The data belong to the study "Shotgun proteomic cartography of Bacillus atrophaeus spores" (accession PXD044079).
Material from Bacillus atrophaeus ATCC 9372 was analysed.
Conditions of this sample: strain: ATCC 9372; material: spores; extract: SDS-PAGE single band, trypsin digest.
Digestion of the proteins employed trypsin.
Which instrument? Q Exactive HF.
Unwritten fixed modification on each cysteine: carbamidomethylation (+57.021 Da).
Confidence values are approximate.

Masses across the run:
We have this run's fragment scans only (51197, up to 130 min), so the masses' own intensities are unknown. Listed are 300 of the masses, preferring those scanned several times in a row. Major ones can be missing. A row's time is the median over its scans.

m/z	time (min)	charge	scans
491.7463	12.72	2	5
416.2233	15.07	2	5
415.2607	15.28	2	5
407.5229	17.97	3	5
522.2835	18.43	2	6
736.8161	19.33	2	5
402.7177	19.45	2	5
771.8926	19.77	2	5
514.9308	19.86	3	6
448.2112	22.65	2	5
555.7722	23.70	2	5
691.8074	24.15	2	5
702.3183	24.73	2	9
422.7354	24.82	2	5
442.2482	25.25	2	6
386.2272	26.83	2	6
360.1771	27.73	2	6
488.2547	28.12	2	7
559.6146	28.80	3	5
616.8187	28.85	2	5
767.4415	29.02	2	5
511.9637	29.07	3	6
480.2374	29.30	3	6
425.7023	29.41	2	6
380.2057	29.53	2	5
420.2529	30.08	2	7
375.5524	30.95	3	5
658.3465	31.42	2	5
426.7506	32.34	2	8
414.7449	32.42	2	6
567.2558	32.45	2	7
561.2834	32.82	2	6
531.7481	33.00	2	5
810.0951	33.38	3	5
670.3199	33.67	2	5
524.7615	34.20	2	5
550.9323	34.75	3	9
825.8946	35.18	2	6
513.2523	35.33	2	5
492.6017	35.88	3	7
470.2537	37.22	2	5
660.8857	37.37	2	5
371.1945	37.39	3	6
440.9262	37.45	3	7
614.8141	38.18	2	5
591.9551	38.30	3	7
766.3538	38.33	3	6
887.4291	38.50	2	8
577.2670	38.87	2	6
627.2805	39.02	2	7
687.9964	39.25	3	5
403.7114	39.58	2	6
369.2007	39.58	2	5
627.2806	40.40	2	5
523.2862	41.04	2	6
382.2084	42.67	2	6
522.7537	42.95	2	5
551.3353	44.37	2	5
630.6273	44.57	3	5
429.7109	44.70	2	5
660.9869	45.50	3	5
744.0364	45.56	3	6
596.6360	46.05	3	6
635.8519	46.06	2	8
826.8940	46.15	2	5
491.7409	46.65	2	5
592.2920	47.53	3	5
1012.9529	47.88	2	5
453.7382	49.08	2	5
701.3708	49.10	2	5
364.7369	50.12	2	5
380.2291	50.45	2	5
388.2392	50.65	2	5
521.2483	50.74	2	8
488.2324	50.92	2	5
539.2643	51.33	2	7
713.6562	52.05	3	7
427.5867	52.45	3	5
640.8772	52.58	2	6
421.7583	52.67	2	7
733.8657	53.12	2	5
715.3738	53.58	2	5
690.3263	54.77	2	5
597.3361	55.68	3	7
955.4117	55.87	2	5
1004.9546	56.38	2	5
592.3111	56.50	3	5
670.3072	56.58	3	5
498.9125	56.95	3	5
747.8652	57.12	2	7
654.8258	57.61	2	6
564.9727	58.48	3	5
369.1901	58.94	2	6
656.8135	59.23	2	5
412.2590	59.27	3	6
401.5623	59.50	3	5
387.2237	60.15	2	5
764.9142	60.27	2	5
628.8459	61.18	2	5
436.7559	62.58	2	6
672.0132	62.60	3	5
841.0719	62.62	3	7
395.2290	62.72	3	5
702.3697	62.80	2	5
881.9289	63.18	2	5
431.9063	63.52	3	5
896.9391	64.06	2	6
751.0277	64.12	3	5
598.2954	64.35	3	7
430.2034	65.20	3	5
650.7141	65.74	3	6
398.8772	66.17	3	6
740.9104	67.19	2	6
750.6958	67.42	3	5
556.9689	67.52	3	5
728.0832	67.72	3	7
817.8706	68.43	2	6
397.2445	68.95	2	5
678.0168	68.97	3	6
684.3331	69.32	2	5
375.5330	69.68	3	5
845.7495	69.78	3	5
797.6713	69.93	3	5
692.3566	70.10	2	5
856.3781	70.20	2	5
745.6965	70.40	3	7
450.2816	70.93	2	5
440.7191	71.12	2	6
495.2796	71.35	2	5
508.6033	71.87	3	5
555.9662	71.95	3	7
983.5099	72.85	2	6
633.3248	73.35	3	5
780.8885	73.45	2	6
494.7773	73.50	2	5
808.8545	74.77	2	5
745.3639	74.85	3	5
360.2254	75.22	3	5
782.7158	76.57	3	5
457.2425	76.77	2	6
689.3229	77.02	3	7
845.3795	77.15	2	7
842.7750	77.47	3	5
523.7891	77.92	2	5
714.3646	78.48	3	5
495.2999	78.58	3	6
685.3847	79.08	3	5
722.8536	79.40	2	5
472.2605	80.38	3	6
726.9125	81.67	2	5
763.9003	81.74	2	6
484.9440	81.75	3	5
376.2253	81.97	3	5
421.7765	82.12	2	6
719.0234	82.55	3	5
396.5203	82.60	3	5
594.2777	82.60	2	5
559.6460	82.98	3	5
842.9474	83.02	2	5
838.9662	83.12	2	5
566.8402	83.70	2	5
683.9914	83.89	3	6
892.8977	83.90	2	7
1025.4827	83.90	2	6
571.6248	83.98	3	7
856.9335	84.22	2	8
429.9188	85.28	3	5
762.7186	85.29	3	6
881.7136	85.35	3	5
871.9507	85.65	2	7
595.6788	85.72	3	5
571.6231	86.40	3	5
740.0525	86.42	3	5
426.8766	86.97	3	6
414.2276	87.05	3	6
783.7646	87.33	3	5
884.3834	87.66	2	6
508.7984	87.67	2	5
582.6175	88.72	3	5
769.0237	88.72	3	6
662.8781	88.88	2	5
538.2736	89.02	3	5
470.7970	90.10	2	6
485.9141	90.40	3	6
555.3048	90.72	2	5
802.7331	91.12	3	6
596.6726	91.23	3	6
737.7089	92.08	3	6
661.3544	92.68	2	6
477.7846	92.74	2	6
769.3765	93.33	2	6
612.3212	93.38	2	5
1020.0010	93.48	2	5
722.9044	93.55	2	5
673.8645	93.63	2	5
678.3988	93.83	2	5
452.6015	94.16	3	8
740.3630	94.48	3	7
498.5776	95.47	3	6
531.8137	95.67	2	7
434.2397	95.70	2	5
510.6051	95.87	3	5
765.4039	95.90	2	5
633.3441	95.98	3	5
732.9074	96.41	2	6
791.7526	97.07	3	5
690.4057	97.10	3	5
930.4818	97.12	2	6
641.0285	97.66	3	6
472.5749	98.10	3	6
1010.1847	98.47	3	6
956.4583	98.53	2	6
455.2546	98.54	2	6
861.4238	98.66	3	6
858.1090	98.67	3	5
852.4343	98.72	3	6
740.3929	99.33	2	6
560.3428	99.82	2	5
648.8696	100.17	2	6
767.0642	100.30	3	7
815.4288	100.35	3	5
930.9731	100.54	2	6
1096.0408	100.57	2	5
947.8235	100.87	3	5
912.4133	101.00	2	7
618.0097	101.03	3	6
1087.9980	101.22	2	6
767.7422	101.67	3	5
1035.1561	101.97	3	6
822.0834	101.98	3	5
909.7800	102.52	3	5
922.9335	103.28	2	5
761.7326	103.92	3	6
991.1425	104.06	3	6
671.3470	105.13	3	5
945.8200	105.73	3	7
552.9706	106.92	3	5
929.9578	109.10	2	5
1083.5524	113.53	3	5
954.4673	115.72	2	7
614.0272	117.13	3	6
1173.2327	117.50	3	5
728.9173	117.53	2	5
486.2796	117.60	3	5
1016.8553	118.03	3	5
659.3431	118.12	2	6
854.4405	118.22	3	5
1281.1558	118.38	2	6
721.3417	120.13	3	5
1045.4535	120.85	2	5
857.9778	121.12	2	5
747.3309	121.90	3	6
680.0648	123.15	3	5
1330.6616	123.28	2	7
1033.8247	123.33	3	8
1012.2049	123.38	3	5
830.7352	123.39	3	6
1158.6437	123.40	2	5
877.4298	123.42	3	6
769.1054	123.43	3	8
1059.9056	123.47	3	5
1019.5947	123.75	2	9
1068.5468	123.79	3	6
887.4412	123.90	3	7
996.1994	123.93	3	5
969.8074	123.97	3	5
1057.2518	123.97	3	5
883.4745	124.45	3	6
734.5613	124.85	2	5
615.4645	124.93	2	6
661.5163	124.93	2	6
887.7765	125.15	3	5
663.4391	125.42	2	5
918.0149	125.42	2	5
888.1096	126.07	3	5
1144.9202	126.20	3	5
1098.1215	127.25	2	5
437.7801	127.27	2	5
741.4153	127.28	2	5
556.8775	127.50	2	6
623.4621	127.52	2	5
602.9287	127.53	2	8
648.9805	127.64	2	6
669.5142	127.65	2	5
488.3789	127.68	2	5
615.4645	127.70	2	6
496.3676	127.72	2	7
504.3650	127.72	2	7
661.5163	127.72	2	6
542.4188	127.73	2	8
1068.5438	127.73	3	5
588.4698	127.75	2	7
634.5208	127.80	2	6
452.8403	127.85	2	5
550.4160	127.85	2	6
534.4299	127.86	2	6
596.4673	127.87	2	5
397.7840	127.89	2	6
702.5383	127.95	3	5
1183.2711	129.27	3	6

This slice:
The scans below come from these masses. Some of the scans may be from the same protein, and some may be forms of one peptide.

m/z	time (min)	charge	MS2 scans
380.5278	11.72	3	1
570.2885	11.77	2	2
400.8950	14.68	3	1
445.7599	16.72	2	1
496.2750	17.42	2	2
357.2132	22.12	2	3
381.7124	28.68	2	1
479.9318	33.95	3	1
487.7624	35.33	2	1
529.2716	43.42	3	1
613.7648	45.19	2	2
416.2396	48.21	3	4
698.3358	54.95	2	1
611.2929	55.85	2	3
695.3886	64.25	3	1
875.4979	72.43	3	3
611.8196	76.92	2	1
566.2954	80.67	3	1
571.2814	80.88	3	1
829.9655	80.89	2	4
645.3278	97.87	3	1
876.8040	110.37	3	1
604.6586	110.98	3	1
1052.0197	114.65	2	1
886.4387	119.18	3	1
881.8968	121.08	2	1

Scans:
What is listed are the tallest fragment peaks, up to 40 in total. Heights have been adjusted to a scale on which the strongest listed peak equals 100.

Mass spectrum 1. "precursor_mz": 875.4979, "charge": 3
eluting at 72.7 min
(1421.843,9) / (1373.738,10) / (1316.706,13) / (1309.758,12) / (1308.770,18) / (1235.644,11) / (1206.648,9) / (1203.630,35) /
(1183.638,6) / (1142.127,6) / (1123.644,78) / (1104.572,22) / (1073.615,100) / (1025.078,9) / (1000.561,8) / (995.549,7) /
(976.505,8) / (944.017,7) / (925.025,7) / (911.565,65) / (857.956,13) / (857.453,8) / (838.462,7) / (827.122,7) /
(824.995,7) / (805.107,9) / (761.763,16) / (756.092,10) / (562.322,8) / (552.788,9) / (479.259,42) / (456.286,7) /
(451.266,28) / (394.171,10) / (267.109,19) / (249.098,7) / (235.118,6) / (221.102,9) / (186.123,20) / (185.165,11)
First choice: LVEHPSIAEAGVIGKPDPVRGEIIK (very high, 99%)
Ion assignments: 911.565 is y8, 456.286 is y8++, 1123.644 is y10, 562.322 is y10++, 1308.770 is y12, 1421.843 is y13, 824.995 is y16++, 925.025 is y18++, 1025.078 is y20++, 1073.615 is y21++, 1142.127 is y22++, 761.763 is y22+++, 1206.648 is y23++, 479.259 is b4, 976.505 is b9, 1104.572 is b11, 552.788 is b11++, 1203.630 is b12, 1316.706 is b13, 1373.738 is b14, 857.453 is b17++, 185.165 is a2, 451.266 is a4, 186.123 is int. GK, 235.118 is int. HP, 249.098 is int. EH-H2O, 267.109 is int. EH, 857.956 is b17++ isotope

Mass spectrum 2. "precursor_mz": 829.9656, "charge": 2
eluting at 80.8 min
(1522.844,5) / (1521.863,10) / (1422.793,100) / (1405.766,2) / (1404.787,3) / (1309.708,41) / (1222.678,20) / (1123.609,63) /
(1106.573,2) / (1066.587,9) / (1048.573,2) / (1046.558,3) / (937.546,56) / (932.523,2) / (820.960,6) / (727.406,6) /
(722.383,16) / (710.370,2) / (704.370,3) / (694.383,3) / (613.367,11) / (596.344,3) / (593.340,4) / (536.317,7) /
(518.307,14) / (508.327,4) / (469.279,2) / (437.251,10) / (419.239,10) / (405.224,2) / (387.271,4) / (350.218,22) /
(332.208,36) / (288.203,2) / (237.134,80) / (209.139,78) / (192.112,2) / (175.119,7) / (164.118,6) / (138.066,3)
First choice: HVLSVGEPLNPEVIR (very high, 99%)
Ion assignments: 175.119 is y1, 288.203 is y2, 387.271 is y3, 613.367 is y5, 727.406 is y6, 937.546 is y8, 469.279 is y8++, 1066.587 is y9, 1123.609 is y10, 1222.678 is y11, 1309.708 is y12, 1422.793 is y13, 1521.863 is y14, 237.134 is b2, 350.218 is b3, 437.251 is b4, 536.317 is b5, 593.340 is b6, 722.383 is b7, 932.523 is b9, 1046.558 is b10, 596.344 is y5-NH3, 1048.573 is y9-H2O, 1106.573 is y10-NH3, 1404.787 is y13-H2O, 1405.766 is y13-NH3, 332.208 is b3-H2O, 419.239 is b4-H2O, 518.307 is b5-H2O, 704.370 is b7-H2O, 209.139 is a2, 508.327 is a5, 694.383 is a7, 820.960 is p-H2O++

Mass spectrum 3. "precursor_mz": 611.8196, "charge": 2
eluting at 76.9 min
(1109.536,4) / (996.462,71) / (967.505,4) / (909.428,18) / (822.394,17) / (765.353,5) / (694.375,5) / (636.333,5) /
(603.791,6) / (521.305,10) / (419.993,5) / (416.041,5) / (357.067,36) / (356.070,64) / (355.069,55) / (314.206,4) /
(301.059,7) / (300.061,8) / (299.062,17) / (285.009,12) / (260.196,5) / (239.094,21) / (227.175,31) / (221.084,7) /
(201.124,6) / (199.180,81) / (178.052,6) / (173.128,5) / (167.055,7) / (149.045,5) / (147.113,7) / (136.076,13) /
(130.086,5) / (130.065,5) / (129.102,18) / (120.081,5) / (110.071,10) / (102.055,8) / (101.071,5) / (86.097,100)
First choice: LLSSGEDFNLK (very high, 99%)
Ion assignments: 147.113 is y1, 260.196 is y2, 521.305 is y4, 636.333 is y5, 822.394 is y7, 909.428 is y8, 996.462 is y9, 1109.536 is y10, 227.175 is b2, 314.206 is b3, 129.102 is y1-H2O, 130.086 is y1-NH3, 199.180 is a2, 173.128 is int. LS-CO, 201.124 is int. LS, 86.097 is imm L/I, 102.055 is imm E, 120.081 is imm F

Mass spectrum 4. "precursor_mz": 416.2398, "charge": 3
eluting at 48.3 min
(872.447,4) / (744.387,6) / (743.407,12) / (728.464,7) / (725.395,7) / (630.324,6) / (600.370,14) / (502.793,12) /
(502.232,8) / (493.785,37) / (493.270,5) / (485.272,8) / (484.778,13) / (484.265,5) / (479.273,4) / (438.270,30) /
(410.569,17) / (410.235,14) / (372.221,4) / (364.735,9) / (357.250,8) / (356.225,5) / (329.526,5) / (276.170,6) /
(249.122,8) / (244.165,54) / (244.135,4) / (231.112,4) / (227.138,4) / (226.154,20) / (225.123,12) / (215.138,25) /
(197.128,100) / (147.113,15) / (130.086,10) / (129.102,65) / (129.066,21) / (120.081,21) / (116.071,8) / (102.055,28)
First choice: EIEFKDKLPK (very high, 99%)
Ion assignments: 147.113 is y1, 244.165 is y2, 357.250 is y3, 600.370 is y5, 728.464 is y6, 364.735 is y6++, 438.270 is y7++, 502.793 is y8++, 129.102 is y1-H2O, 130.086 is y1-NH3, 226.154 is y2-H2O, 227.138 is y2-NH3, 356.225 is y6-NH3++, 493.785 is y8-H2O++, 225.123 is b2-H2O, 872.447 is b7-H2O, 493.270 is b8-H2O++, 102.055 is a1, 215.138 is a2, 410.235 is p-H2O+++, 276.170 is int. FK, 372.221 is int. KDK, 120.081 is imm F, 410.569 is p-H2O+++ isotope

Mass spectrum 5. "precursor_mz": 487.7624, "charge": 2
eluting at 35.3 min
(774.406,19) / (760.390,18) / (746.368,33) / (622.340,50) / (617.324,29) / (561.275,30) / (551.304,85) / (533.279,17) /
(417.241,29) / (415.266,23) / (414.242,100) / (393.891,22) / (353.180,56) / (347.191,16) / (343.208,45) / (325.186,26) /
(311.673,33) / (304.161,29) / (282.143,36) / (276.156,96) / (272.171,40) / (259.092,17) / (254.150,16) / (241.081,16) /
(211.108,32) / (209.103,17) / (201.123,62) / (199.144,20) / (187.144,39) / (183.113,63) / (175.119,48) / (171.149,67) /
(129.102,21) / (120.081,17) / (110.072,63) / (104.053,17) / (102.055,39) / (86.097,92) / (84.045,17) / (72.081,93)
First choice: [Gln->pyro-Glu]-QGLAAHAAPR (very high, 99%)
Ion assignments: 175.119 is y1, 272.171 is y2, 343.208 is y3, 414.242 is y4, 551.304 is y5, 276.156 is y5++, 622.340 is y6, 311.673 is y6++, 347.191 is y7++, 282.143 is b3, 353.180 is b4, 561.275 is b6, 84.045 is a1, 254.150 is a3, 325.186 is a4, 533.279 is a6, 209.103 is int. AH, 86.097 is imm L/I, 110.072 is imm H

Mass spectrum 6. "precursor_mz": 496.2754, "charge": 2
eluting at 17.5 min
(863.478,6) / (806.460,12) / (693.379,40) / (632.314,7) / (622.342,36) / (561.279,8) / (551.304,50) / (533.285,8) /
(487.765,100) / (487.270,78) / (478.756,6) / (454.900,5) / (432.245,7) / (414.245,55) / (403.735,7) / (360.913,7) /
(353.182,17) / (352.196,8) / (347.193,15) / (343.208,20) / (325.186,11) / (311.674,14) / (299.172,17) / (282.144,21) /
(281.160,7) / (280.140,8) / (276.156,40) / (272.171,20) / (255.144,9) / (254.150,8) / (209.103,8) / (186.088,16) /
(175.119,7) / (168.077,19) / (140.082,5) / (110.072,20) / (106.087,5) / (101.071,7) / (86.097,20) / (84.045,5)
Relative to scan 5, this peptide measures about 17.03 Da heavier. The peaks in common include scan 5's y2, y3, y4, y5, y5++, y6, y6++ and y7++. Shifted by that mass: that scan's b3 to 299.172.
First choice: QGLAAHAAPR (very high, 99%)
Ion assignments: 175.119 is y1, 272.171 is y2, 343.208 is y3, 414.245 is y4, 551.304 is y5, 276.156 is y5++, 622.342 is y6, 311.674 is y6++, 693.379 is y7, 347.193 is y7++, 806.460 is y8, 403.735 is y8++, 863.478 is y9, 432.245 is y9++, 186.088 is b2, 299.172 is b3, 255.144 is y2-NH3, 168.077 is b2-H2O, 281.160 is b3-H2O, 282.144 is b3-NH3, 352.196 is b4-H2O, 353.182 is b4-NH3, 561.279 is b6-NH3, 632.314 is b7-NH3, 101.071 is a1, 487.270 is p-H2O++, 487.765 is p-NH3++, 209.103 is int. AH, 280.140 is int. AAH, 84.045 is imm Q-NH3, 86.097 is imm L/I, 110.072 is imm H

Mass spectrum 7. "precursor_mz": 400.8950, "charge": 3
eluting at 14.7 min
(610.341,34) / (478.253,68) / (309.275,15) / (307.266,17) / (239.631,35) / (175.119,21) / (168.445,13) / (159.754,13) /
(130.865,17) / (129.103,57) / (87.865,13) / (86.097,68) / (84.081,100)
First choice: SRPHIANHLR (high, 90%)
Ion assignments: 175.119 is y1, 610.341 is y5, 478.253 is b4, 239.631 is b4++, 86.097 is imm L/I

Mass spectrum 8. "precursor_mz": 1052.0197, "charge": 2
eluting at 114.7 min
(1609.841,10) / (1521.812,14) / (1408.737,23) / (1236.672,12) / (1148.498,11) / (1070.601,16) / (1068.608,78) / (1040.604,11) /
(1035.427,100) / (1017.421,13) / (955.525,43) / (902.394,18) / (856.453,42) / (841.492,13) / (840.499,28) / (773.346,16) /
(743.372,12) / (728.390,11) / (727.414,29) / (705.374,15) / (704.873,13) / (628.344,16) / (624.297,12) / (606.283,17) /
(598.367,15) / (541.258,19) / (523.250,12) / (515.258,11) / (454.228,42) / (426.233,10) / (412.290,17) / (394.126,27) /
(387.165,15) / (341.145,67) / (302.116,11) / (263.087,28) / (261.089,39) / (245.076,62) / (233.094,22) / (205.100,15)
First choice: VLKAWELDLPAGDLSTMED (very high, 99%)
Ion assignments: 263.087 is y2, 394.126 is y3, 1035.427 is y10, 1148.498 is y11, 412.290 is b4, 598.367 is b5, 727.414 is b6, 840.499 is b7, 955.525 is b8, 1068.608 is b9, 1236.672 is b11, 1408.737 is b13, 704.873 is b13++, 1521.812 is b14, 245.076 is y2-H2O, 1017.421 is y10-H2O, 1040.604 is a9, 205.100 is int. TM-CO, 233.094 is int. TM, 261.089 is int. ME, 341.145 is int. PAGD, 387.165 is int. AWE, 454.228 is int. PAGDL, 515.258 is int. KAWE, 541.258 is int. PAGDLS, 705.374 is b13++ isotope

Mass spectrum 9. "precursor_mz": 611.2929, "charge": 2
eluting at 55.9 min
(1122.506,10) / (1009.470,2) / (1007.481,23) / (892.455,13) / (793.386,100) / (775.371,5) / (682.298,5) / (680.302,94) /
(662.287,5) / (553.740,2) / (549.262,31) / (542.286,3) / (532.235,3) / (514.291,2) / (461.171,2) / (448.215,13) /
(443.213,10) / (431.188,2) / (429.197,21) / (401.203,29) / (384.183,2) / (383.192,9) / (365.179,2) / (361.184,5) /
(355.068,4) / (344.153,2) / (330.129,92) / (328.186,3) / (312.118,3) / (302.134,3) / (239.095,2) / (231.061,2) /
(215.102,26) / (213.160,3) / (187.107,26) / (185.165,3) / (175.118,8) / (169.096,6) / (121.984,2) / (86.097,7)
First choice: VDDVIMTSGER (very high, 99%)
Ion assignments: 175.118 is y1, 361.184 is y3, 448.215 is y4, 549.262 is y5, 680.302 is y6, 793.386 is y7, 892.455 is y8, 1007.481 is y9, 1122.506 is y10, 215.102 is b2, 330.129 is b3, 429.197 is b4, 542.286 is b5, 344.153 is y3-NH3, 431.188 is y4-NH3, 532.235 is y5-NH3, 662.287 is y6-H2O, 775.371 is y7-H2O, 312.118 is b3-H2O, 187.107 is a2, 302.134 is a3, 401.203 is a4, 185.165 is int. VI-CO, 213.160 is int. VI, 231.061 is int. DD, 328.186 is int. DVI, 443.213 is int. DDVI, 86.097 is imm L/I

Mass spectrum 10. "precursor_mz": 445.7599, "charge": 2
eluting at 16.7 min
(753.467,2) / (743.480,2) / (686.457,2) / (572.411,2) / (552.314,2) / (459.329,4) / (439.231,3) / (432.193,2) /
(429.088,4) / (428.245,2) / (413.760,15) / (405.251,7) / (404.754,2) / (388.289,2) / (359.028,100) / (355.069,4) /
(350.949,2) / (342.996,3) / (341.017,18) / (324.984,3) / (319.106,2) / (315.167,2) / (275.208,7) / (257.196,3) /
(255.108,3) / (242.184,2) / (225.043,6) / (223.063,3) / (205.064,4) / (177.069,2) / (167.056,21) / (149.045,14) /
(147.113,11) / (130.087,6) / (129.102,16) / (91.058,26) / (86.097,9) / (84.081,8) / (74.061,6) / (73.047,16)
First choice: M[Oxidation]GNLAIKK (very high, 99%)
Ion assignments: 147.113 is y1, 275.208 is y2, 388.289 is y3, 459.329 is y4, 572.411 is y5, 686.457 is y6, 743.480 is y7, 205.064 is b2, 319.106 is b3, 432.193 is b4, 129.102 is y1-H2O, 130.087 is y1-NH3, 257.196 is y2-H2O, 255.108 is b3-CH4SO, 439.231 is b5-CH4SO, 552.314 is b6-CH4SO, 177.069 is a2, 413.760 is p-CH4SO++, 84.081 is imm K-NH3, 86.097 is imm L/I

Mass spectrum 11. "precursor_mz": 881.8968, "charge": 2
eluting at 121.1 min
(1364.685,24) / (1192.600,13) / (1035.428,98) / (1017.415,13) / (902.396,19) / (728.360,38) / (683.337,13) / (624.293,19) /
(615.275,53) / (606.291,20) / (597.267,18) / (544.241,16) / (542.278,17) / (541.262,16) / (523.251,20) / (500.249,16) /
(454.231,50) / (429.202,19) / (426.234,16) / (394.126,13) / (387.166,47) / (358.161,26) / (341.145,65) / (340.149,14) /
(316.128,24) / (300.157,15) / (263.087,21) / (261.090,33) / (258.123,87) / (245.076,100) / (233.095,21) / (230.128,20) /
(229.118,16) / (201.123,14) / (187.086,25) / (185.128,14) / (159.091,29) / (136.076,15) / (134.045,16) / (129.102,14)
Compared with scan 8, the neutral mass is about 340.25 Da lighter. The peaks in common include scan 8's y2, y3 and y10. Moved by the same mass: scan 8's b5 to 258.123 (b2 here), b6 to 387.166 (b3 here), b7 to 500.249 (b4 here), b8 to 615.275 (b5 here), b9 to 728.360 (b6 here).
First choice: AWELDLPAGDLSTMED (very high, 99%)
Ion assignments: 134.045 is y1, 263.087 is y2, 394.126 is y3, 1035.428 is y10, 258.123 is b2, 387.166 is b3, 500.249 is b4, 615.275 is b5, 728.360 is b6, 245.076 is y2-H2O, 1017.415 is y10-H2O, 597.267 is b5-H2O, 230.128 is a2, 201.123 is int. LS, 229.118 is int. LD, 233.095 is int. TM, 261.090 is int. ME, 316.128 is int. WE, 340.149 is int. ELD-H2O, 341.145 is int. PAGD, 358.161 is int. ELD, 454.231 is int. PAGDL, 541.262 is int. PAGDLS, 544.241 is int. WELD, 159.091 is imm W

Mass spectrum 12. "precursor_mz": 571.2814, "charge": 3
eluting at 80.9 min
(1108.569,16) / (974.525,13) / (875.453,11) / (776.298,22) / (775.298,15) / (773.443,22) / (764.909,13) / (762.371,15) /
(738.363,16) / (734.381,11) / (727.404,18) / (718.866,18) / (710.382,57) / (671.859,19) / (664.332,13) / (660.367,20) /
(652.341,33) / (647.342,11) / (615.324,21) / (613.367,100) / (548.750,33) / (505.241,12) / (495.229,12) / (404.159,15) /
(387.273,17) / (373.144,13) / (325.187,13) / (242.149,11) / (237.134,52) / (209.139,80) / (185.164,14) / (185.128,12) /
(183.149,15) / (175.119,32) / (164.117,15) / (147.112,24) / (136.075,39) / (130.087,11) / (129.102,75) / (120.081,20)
First choice: HVLSVGEPLNPEVIR plus an iron(III) ion in place of three protons (+52.911 Da), site not determined (low, 40%); another sequence or form (low, 60%)
Ion assignments: 175.119 is y1, 387.273 is y3, 613.367 is y5, 727.404 is y6, 738.363 is y13++, 237.134 is b2, 775.298 is b7, 710.382 is y6-NH3, 209.139 is a2, 325.187 is int. PLN

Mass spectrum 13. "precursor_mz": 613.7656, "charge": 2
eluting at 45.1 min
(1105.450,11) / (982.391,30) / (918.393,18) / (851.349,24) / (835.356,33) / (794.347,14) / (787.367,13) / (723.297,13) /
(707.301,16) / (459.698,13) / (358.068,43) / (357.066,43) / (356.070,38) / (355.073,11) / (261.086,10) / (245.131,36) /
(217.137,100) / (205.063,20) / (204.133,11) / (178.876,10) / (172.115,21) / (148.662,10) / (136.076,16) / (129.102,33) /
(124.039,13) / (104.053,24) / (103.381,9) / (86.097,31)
First choice: MLM[Oxidation]GAGDEMAGK (low, 50%); MLMGAGDEM[Oxidation]AGK (low, 40%)
The fragments leave the site open.
Ion assignments, taking the likeliest candidate: 204.133 is y2, 707.301 is y7, 835.356 is y9, 982.391 is y10, 245.131 is b2, 129.102 is y1-H2O, 918.393 is y10-CH4SO, 217.137 is a2, 205.063 is int. M[Oxidation]G, 86.097 is imm L/I, 104.053 is imm M

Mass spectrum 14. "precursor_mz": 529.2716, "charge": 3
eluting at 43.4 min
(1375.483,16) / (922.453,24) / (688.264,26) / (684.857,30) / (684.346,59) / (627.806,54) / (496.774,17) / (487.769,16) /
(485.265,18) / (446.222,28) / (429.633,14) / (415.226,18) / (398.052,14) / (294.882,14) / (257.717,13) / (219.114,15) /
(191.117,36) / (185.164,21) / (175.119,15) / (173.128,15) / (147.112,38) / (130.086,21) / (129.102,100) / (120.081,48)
First choice: AFISLREGHEPSDK (high, 90%)
Ion assignments: 147.112 is y1, 446.222 is y4, 627.806 is y11++, 684.346 is y12++, 219.114 is b2, 129.102 is y1-H2O, 130.086 is y1-NH3, 191.117 is a2, 120.081 is imm F

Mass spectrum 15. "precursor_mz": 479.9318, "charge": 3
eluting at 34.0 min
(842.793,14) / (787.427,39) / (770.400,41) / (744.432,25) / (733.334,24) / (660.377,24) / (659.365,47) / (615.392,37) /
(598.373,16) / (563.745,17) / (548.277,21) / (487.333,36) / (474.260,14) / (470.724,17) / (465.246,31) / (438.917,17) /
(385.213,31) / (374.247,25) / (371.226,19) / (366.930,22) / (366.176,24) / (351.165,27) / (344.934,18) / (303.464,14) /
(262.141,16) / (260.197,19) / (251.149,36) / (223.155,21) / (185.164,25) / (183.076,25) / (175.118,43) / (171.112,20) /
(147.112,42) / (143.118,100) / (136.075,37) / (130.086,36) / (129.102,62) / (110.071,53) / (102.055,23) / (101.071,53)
First choice: HLDVTQEQLAKR (very high, 99%)
Ion assignments: 175.118 is y1, 374.247 is y3, 487.333 is y4, 615.392 is y5, 744.432 is y6, 251.149 is b2, 366.176 is b3, 465.246 is b4, 548.277 is b5-H2O, 223.155 is a2, 101.071 is imm Q, 102.055 is imm E, 110.071 is imm H

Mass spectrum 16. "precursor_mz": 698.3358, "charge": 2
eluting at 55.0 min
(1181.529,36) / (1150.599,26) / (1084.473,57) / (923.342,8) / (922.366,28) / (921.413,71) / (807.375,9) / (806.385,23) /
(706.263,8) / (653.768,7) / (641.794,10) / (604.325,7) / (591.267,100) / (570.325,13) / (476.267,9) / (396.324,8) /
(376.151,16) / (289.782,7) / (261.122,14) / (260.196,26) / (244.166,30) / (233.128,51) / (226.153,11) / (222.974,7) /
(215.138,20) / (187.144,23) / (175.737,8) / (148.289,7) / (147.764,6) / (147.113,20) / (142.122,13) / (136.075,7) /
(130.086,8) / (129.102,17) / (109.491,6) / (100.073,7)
First choice: ITPYDSDQTDIK (very high, 99%)
Ion assignments: 147.113 is y1, 260.196 is y2, 476.267 is y4, 604.325 is y5, 806.385 is y7, 921.413 is y8, 1084.473 is y9, 1181.529 is y10, 591.267 is y10++, 641.794 is y11++, 215.138 is b2, 129.102 is y1-H2O, 130.086 is y1-NH3, 187.144 is a2, 233.128 is int. PY-CO, 261.122 is int. PY, 376.151 is int. PYD, 706.263 is int. PYDSDQ, 136.075 is imm Y

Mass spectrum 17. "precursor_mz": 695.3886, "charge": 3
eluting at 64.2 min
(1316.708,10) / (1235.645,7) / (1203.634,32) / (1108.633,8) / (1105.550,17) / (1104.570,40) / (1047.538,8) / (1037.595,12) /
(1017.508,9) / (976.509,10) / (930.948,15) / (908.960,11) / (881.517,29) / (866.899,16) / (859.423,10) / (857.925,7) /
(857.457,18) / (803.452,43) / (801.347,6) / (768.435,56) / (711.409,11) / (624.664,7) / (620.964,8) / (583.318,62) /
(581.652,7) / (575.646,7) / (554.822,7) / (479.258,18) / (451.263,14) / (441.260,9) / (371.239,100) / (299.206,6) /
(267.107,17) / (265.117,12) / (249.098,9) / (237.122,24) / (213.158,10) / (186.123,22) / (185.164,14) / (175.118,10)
Against scan 1, the neutral mass is about 540.33 Da lighter. Shared peaks include scan 1's b4, b9, b11, b12, b13 and b17++. Moved by the same mass, divided by the ion's charge: that scan's y8 to 371.239 (y3 here), y8++ to 186.123 (y3++ here), y10 to 583.318 (y5 here), y12 to 768.435 (y7 here), y13 to 881.517 (y8 here).
First choice: LVEHPSIAEAGVIGKPDPVR (very high, 99%)
Ion assignments: 175.118 is y1, 371.239 is y3, 186.123 is y3++, 583.318 is y5, 711.409 is y6, 768.435 is y7, 881.517 is y8, 441.260 is y8++, 1037.595 is y10, 1108.633 is y11, 554.822 is y11++, 803.452 is y16++, 581.652 is y17+++, 624.664 is y18+++, 213.158 is b2, 479.258 is b4, 976.509 is b9, 1047.538 is b10, 1104.570 is b11, 1203.634 is b12, 1316.708 is b13, 857.457 is b17++, 185.164 is a2, 451.263 is a4, 249.098 is int. EH-H2O, 267.107 is int. EH, 299.206 is int. IGK

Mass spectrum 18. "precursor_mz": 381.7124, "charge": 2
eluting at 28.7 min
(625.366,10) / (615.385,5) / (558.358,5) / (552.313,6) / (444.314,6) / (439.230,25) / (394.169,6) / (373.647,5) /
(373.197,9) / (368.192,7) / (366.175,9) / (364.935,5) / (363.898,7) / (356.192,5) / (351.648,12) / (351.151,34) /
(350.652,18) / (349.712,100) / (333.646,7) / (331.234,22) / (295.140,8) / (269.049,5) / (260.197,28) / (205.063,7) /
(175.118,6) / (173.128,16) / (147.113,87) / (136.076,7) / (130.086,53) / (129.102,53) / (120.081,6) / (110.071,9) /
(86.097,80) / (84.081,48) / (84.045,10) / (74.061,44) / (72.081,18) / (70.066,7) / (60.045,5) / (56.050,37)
Compared with scan 10, this peptide measures about 128.10 Da lighter. Recurring here: that scan's b2 and y1. Moved by the same mass: scan 10's y3 to 260.197 (y2 here), y4 to 331.234 (y3 here), y5 to 444.314 (y4 here), y6 to 558.358 (y5 here), y7 to 615.385 (y6 here).
First choice: M[Oxidation]GNLAIK (very high, 99%)
Ion assignments: 147.113 is y1, 260.197 is y2, 331.234 is y3, 444.314 is y4, 558.358 is y5, 615.385 is y6, 205.063 is b2, 129.102 is y1-H2O, 130.086 is y1-NH3, 368.192 is b4-CH4SO, 439.230 is b5-CH4SO, 552.313 is b6-CH4SO, 349.712 is p-CH4SO++, 373.197 is p-NH3++, 356.192 is int. GNLA, 84.081 is imm K-NH3, 86.097 is imm L/I

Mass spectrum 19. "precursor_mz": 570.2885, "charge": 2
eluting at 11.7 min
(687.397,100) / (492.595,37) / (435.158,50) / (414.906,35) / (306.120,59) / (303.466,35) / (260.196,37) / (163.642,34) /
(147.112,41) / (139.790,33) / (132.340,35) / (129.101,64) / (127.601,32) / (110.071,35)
First choice: EGHEPSDKLK (high, 90%)
Ion assignments: 147.112 is y1, 260.196 is y2, 687.397 is y6, 129.101 is y1-H2O, 306.120 is b3-H2O, 435.158 is b4-H2O, 110.071 is imm H

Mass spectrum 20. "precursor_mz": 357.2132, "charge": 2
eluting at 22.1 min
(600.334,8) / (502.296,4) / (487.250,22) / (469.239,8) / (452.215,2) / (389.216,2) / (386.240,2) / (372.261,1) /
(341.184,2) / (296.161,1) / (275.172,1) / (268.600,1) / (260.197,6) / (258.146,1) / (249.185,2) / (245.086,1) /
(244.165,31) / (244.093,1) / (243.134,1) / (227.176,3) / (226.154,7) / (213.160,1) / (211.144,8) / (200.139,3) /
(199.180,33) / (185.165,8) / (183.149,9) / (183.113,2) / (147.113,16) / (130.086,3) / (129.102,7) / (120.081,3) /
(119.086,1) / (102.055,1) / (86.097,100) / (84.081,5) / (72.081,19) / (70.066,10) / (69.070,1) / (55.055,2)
First choice: LVEAGPK (low, 50%); another sequence or form (low, 50%)
Ion assignments: 147.113 is y1, 244.165 is y2, 600.334 is y6, 213.160 is b2, 129.102 is y1-H2O, 130.086 is y1-NH3, 226.154 is y2-H2O, 185.165 is a2, 70.066 is imm P, 72.081 is imm V, 84.081 is imm K-NH3, 86.097 is imm L/I, 102.055 is imm E

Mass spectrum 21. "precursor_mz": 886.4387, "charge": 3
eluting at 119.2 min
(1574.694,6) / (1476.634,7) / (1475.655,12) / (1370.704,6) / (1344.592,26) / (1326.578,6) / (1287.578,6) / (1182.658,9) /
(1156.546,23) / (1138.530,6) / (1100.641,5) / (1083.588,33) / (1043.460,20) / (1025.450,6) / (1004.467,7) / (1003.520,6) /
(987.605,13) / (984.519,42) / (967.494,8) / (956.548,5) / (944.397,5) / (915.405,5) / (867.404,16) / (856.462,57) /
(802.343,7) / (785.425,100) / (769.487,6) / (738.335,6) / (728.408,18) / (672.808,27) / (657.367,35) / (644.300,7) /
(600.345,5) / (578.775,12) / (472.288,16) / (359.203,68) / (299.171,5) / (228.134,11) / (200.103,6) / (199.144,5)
First choice: no reliable match

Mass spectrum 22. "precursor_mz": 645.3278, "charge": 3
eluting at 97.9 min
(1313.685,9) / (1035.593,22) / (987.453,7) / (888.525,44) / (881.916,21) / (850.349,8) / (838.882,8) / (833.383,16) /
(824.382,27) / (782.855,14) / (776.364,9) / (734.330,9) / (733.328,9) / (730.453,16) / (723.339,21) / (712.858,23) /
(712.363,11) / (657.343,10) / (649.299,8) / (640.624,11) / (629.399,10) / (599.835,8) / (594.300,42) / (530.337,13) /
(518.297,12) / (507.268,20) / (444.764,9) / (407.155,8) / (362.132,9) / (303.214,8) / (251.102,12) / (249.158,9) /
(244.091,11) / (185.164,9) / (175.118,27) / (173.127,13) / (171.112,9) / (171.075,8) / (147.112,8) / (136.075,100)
First choice: ESYLQDYFGTTVNIKR (very high, 99%)
Ion assignments: 175.118 is y1, 303.214 is y2, 530.337 is y4, 629.399 is y5, 730.453 is y6, 888.525 is y8, 444.764 is y8++, 1035.593 is y9, 518.297 is y9++, 599.835 is y10++, 1313.685 is y11, 657.343 is y11++, 712.363 is y12-H2O++, 712.858 is y12-NH3++, 362.132 is b3-H2O, 244.091 is int. QD, 251.102 is int. SY, 407.155 is int. QDY, 136.075 is imm Y

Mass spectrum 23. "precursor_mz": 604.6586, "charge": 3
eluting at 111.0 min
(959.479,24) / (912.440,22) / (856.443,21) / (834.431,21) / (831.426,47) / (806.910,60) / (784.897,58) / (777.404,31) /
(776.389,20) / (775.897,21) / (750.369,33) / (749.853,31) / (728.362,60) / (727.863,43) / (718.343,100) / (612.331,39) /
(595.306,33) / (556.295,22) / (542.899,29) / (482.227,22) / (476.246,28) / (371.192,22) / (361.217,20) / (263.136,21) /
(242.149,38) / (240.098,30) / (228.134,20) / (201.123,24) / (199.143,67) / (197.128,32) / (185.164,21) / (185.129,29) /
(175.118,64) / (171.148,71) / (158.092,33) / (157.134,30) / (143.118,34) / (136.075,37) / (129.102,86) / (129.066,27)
First choice: QLEQIIQQLNQDVSR (very high, 99%)
Ion assignments: 175.118 is y1, 361.217 is y3, 476.246 is y4, 718.343 is y6, 831.426 is y7, 959.479 is y8, 242.149 is b2, 371.192 is b3, 612.331 is b5, 158.092 is y1-NH3, 595.306 is b5-NH3

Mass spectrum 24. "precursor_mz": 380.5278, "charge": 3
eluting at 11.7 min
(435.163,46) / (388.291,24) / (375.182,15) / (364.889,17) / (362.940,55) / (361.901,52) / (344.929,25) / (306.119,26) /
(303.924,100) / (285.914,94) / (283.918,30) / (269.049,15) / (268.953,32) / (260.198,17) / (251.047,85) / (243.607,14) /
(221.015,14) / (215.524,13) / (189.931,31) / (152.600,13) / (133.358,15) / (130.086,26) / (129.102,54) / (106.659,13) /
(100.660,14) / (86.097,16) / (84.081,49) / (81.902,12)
First choice: EGHEPSDKLK (low, 60%); another sequence or form (low, 40%)
Ion assignments: 260.198 is y2, 388.291 is y3, 129.102 is y1-H2O, 130.086 is y1-NH3, 306.119 is b3-H2O, 435.163 is b4-H2O, 84.081 is imm K-NH3, 86.097 is imm L/I

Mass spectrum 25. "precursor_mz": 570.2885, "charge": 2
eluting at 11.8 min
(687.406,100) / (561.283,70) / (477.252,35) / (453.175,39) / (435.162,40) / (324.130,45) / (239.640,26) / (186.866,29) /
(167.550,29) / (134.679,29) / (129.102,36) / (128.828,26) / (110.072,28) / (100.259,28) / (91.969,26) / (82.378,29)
First choice: EGHEPSDKLK (high, 90%)
Ion assignments: 687.406 is y6, 477.252 is y8++, 324.130 is b3, 453.175 is b4, 129.102 is y1-H2O, 435.162 is b4-H2O, 561.283 is p-H2O++, 110.072 is imm H

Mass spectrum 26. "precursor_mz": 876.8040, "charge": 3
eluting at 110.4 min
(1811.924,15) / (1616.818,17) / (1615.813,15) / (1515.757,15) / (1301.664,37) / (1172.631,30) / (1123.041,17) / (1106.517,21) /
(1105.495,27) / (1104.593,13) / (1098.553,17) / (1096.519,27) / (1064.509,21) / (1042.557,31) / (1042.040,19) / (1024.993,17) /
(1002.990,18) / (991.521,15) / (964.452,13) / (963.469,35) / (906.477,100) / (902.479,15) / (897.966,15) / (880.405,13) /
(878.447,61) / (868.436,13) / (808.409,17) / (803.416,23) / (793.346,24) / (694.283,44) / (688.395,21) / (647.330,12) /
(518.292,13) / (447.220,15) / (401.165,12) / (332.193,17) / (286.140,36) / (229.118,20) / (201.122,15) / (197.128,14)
First choice: GVEFLTGLPVTNVEGNVVDLKDGQK (very high, 99%)
Ion assignments: 332.193 is y3, 447.220 is y4, 688.395 is y6, 803.416 is y7, 902.479 is y8, 1172.631 is y11, 1301.664 is y12, 1615.813 is y15, 808.409 is y15++, 1811.924 is y17, 906.477 is y17++, 991.521 is y19++, 1042.040 is y20++, 286.140 is b3, 647.330 is b6, 1098.553 is y10-NH3, 897.966 is y17-NH3++, 197.128 is int. PV, 201.122 is int. VT, 229.118 is int. VE, 1616.818 is y15 isotope

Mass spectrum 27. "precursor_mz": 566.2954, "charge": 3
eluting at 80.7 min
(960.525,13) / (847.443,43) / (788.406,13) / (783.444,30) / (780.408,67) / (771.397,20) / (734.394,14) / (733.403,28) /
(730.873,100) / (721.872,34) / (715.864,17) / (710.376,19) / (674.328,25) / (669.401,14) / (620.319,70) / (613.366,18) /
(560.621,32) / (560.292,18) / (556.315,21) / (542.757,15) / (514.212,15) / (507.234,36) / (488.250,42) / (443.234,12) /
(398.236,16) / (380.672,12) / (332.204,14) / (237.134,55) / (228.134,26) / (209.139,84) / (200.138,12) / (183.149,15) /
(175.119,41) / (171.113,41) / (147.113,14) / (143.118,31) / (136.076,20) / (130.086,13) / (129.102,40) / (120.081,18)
First choice: HVLSVGEPLNPEVIR and a calcium ion in place of two protons (+37.947 Da), position not fixed by the fragments (low, 40%); another sequence or form (low, 60%)
Ion assignments: 175.119 is y1, 613.366 is y5, 674.328 is y12++, 730.873 is y13++, 780.408 is y14++, 237.134 is b2, 380.672 is b7++, 542.757 is b10++, 710.376 is y6-NH3, 721.872 is y13-H2O++, 771.397 is y14-H2O++, 332.204 is b3-H2O, 209.139 is a2, 560.292 is p-H2O+++, 560.621 is p-NH3+++, 200.138 is int. LN-CO, 228.134 is int. LN

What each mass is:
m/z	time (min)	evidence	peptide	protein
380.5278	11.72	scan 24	EGHEPSDKLK (uncertain)	acetate--CoA ligase (A0ABM5M020), if the peptide is right
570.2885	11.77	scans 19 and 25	EGHEPSDKLK	acetate--CoA ligase (A0ABM5M020)
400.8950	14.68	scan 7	SRPHIANHLR	Site-specific DNA-binding protein (A0ABN3ZFH8)
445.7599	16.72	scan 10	M[Oxidation]GNLAIKK	acetate--CoA ligase (A0ABM5M020)
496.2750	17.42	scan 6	QGLAAHAAPR	acetate--CoA ligase (A0ABM5M020)
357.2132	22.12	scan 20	LVEAGPK (uncertain)	YjlD (A0ABM5LV40), if the peptide is right
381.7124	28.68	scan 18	M[Oxidation]GNLAIK	acetate--CoA ligase (A0ABM5M020)
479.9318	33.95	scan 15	HLDVTQEQLAKR	Site-specific DNA-binding protein (A0ABN3ZFH8)
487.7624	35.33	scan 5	[Gln->pyro-Glu]-QGLAAHAAPR	acetate--CoA ligase (A0ABM5M020)
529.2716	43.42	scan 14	AFISLREGHEPSDK	acetate--CoA ligase (A0ABM5M020)
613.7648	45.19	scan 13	MLM[Oxidation]GAGDEMAGK (site uncertain)	acetate--CoA ligase (A0ABM5M020)
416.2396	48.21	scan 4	EIEFKDKLPK	acetate--CoA ligase (A0ABM5M020)
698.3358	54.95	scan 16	ITPYDSDQTDIK	Sugar phosphotransferase enzyme II (A0ABM5M3S2)
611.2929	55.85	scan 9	VDDVIMTSGER	acetate--CoA ligase (A0ABM5M020)
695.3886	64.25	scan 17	LVEHPSIAEAGVIGKPDPVR	acetate--CoA ligase (A0ABM5M020)
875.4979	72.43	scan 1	LVEHPSIAEAGVIGKPDPVRGEIIK	acetate--CoA ligase (A0ABM5M020)
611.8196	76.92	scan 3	LLSSGEDFNLK	Sugar phosphotransferase enzyme II (A0ABM5M3S2)
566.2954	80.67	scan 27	HVLSVGEPLNPEVIR and a calcium ion in place of two protons (+37.947 Da), position not fixed by the fragments (only a guess)	acetate--CoA ligase (A0ABM5M020), if the peptide is right
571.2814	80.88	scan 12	HVLSVGEPLNPEVIR with an iron(III) ion in place of three protons (+52.911 Da); the site is not settled (only a guess)	acetate--CoA ligase (A0ABM5M020), if the peptide is right
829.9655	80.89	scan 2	HVLSVGEPLNPEVIR	acetate--CoA ligase (A0ABM5M020)
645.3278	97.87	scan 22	ESYLQDYFGTTVNIKR	Site-specific DNA-binding protein (A0ABN3ZFH8)
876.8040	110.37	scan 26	GVEFLTGLPVTNVEGNVVDLKDGQK	YjlD (A0ABM5LV40)
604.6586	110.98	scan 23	QLEQIIQQLNQDVSR	Site-specific DNA-binding protein (A0ABN3ZFH8)
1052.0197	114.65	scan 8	VLKAWELDLPAGDLSTMED	acetate--CoA ligase (A0ABM5M020)
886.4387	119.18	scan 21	unknown	-
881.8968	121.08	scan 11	AWELDLPAGDLSTMED	acetate--CoA ligase (A0ABM5M020)

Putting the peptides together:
- Scans 1, 2, 4, 5, 6, 8, 9, 10, 11, 13, 14, 17, 18, 19 and 25: 13 peptides of acetate--CoA ligase (BATR1942_12650, A0ABM5M020). These scans cover residues 309-320, 328-342, 403-410, 456-466, 476-516, 525-544 and 554-572 of its 572 residues. Scans 12, 24 and 27 may belong here too.
- Scans 3 and 16: 2 peptides of Sugar phosphotransferase enzyme II (BATR1942_19490, A0ABM5M3S2). These scans cover residues 36-47 and 83-93 of its 455 residues.
- Scans 7, 15, 22 and 23: 4 peptides of Site-specific DNA-binding protein (BATR1942_18560, A0ABN3ZFH8). These scans cover residues 130-141, 145-154, 204-218 and 235-250 of its 279 residues.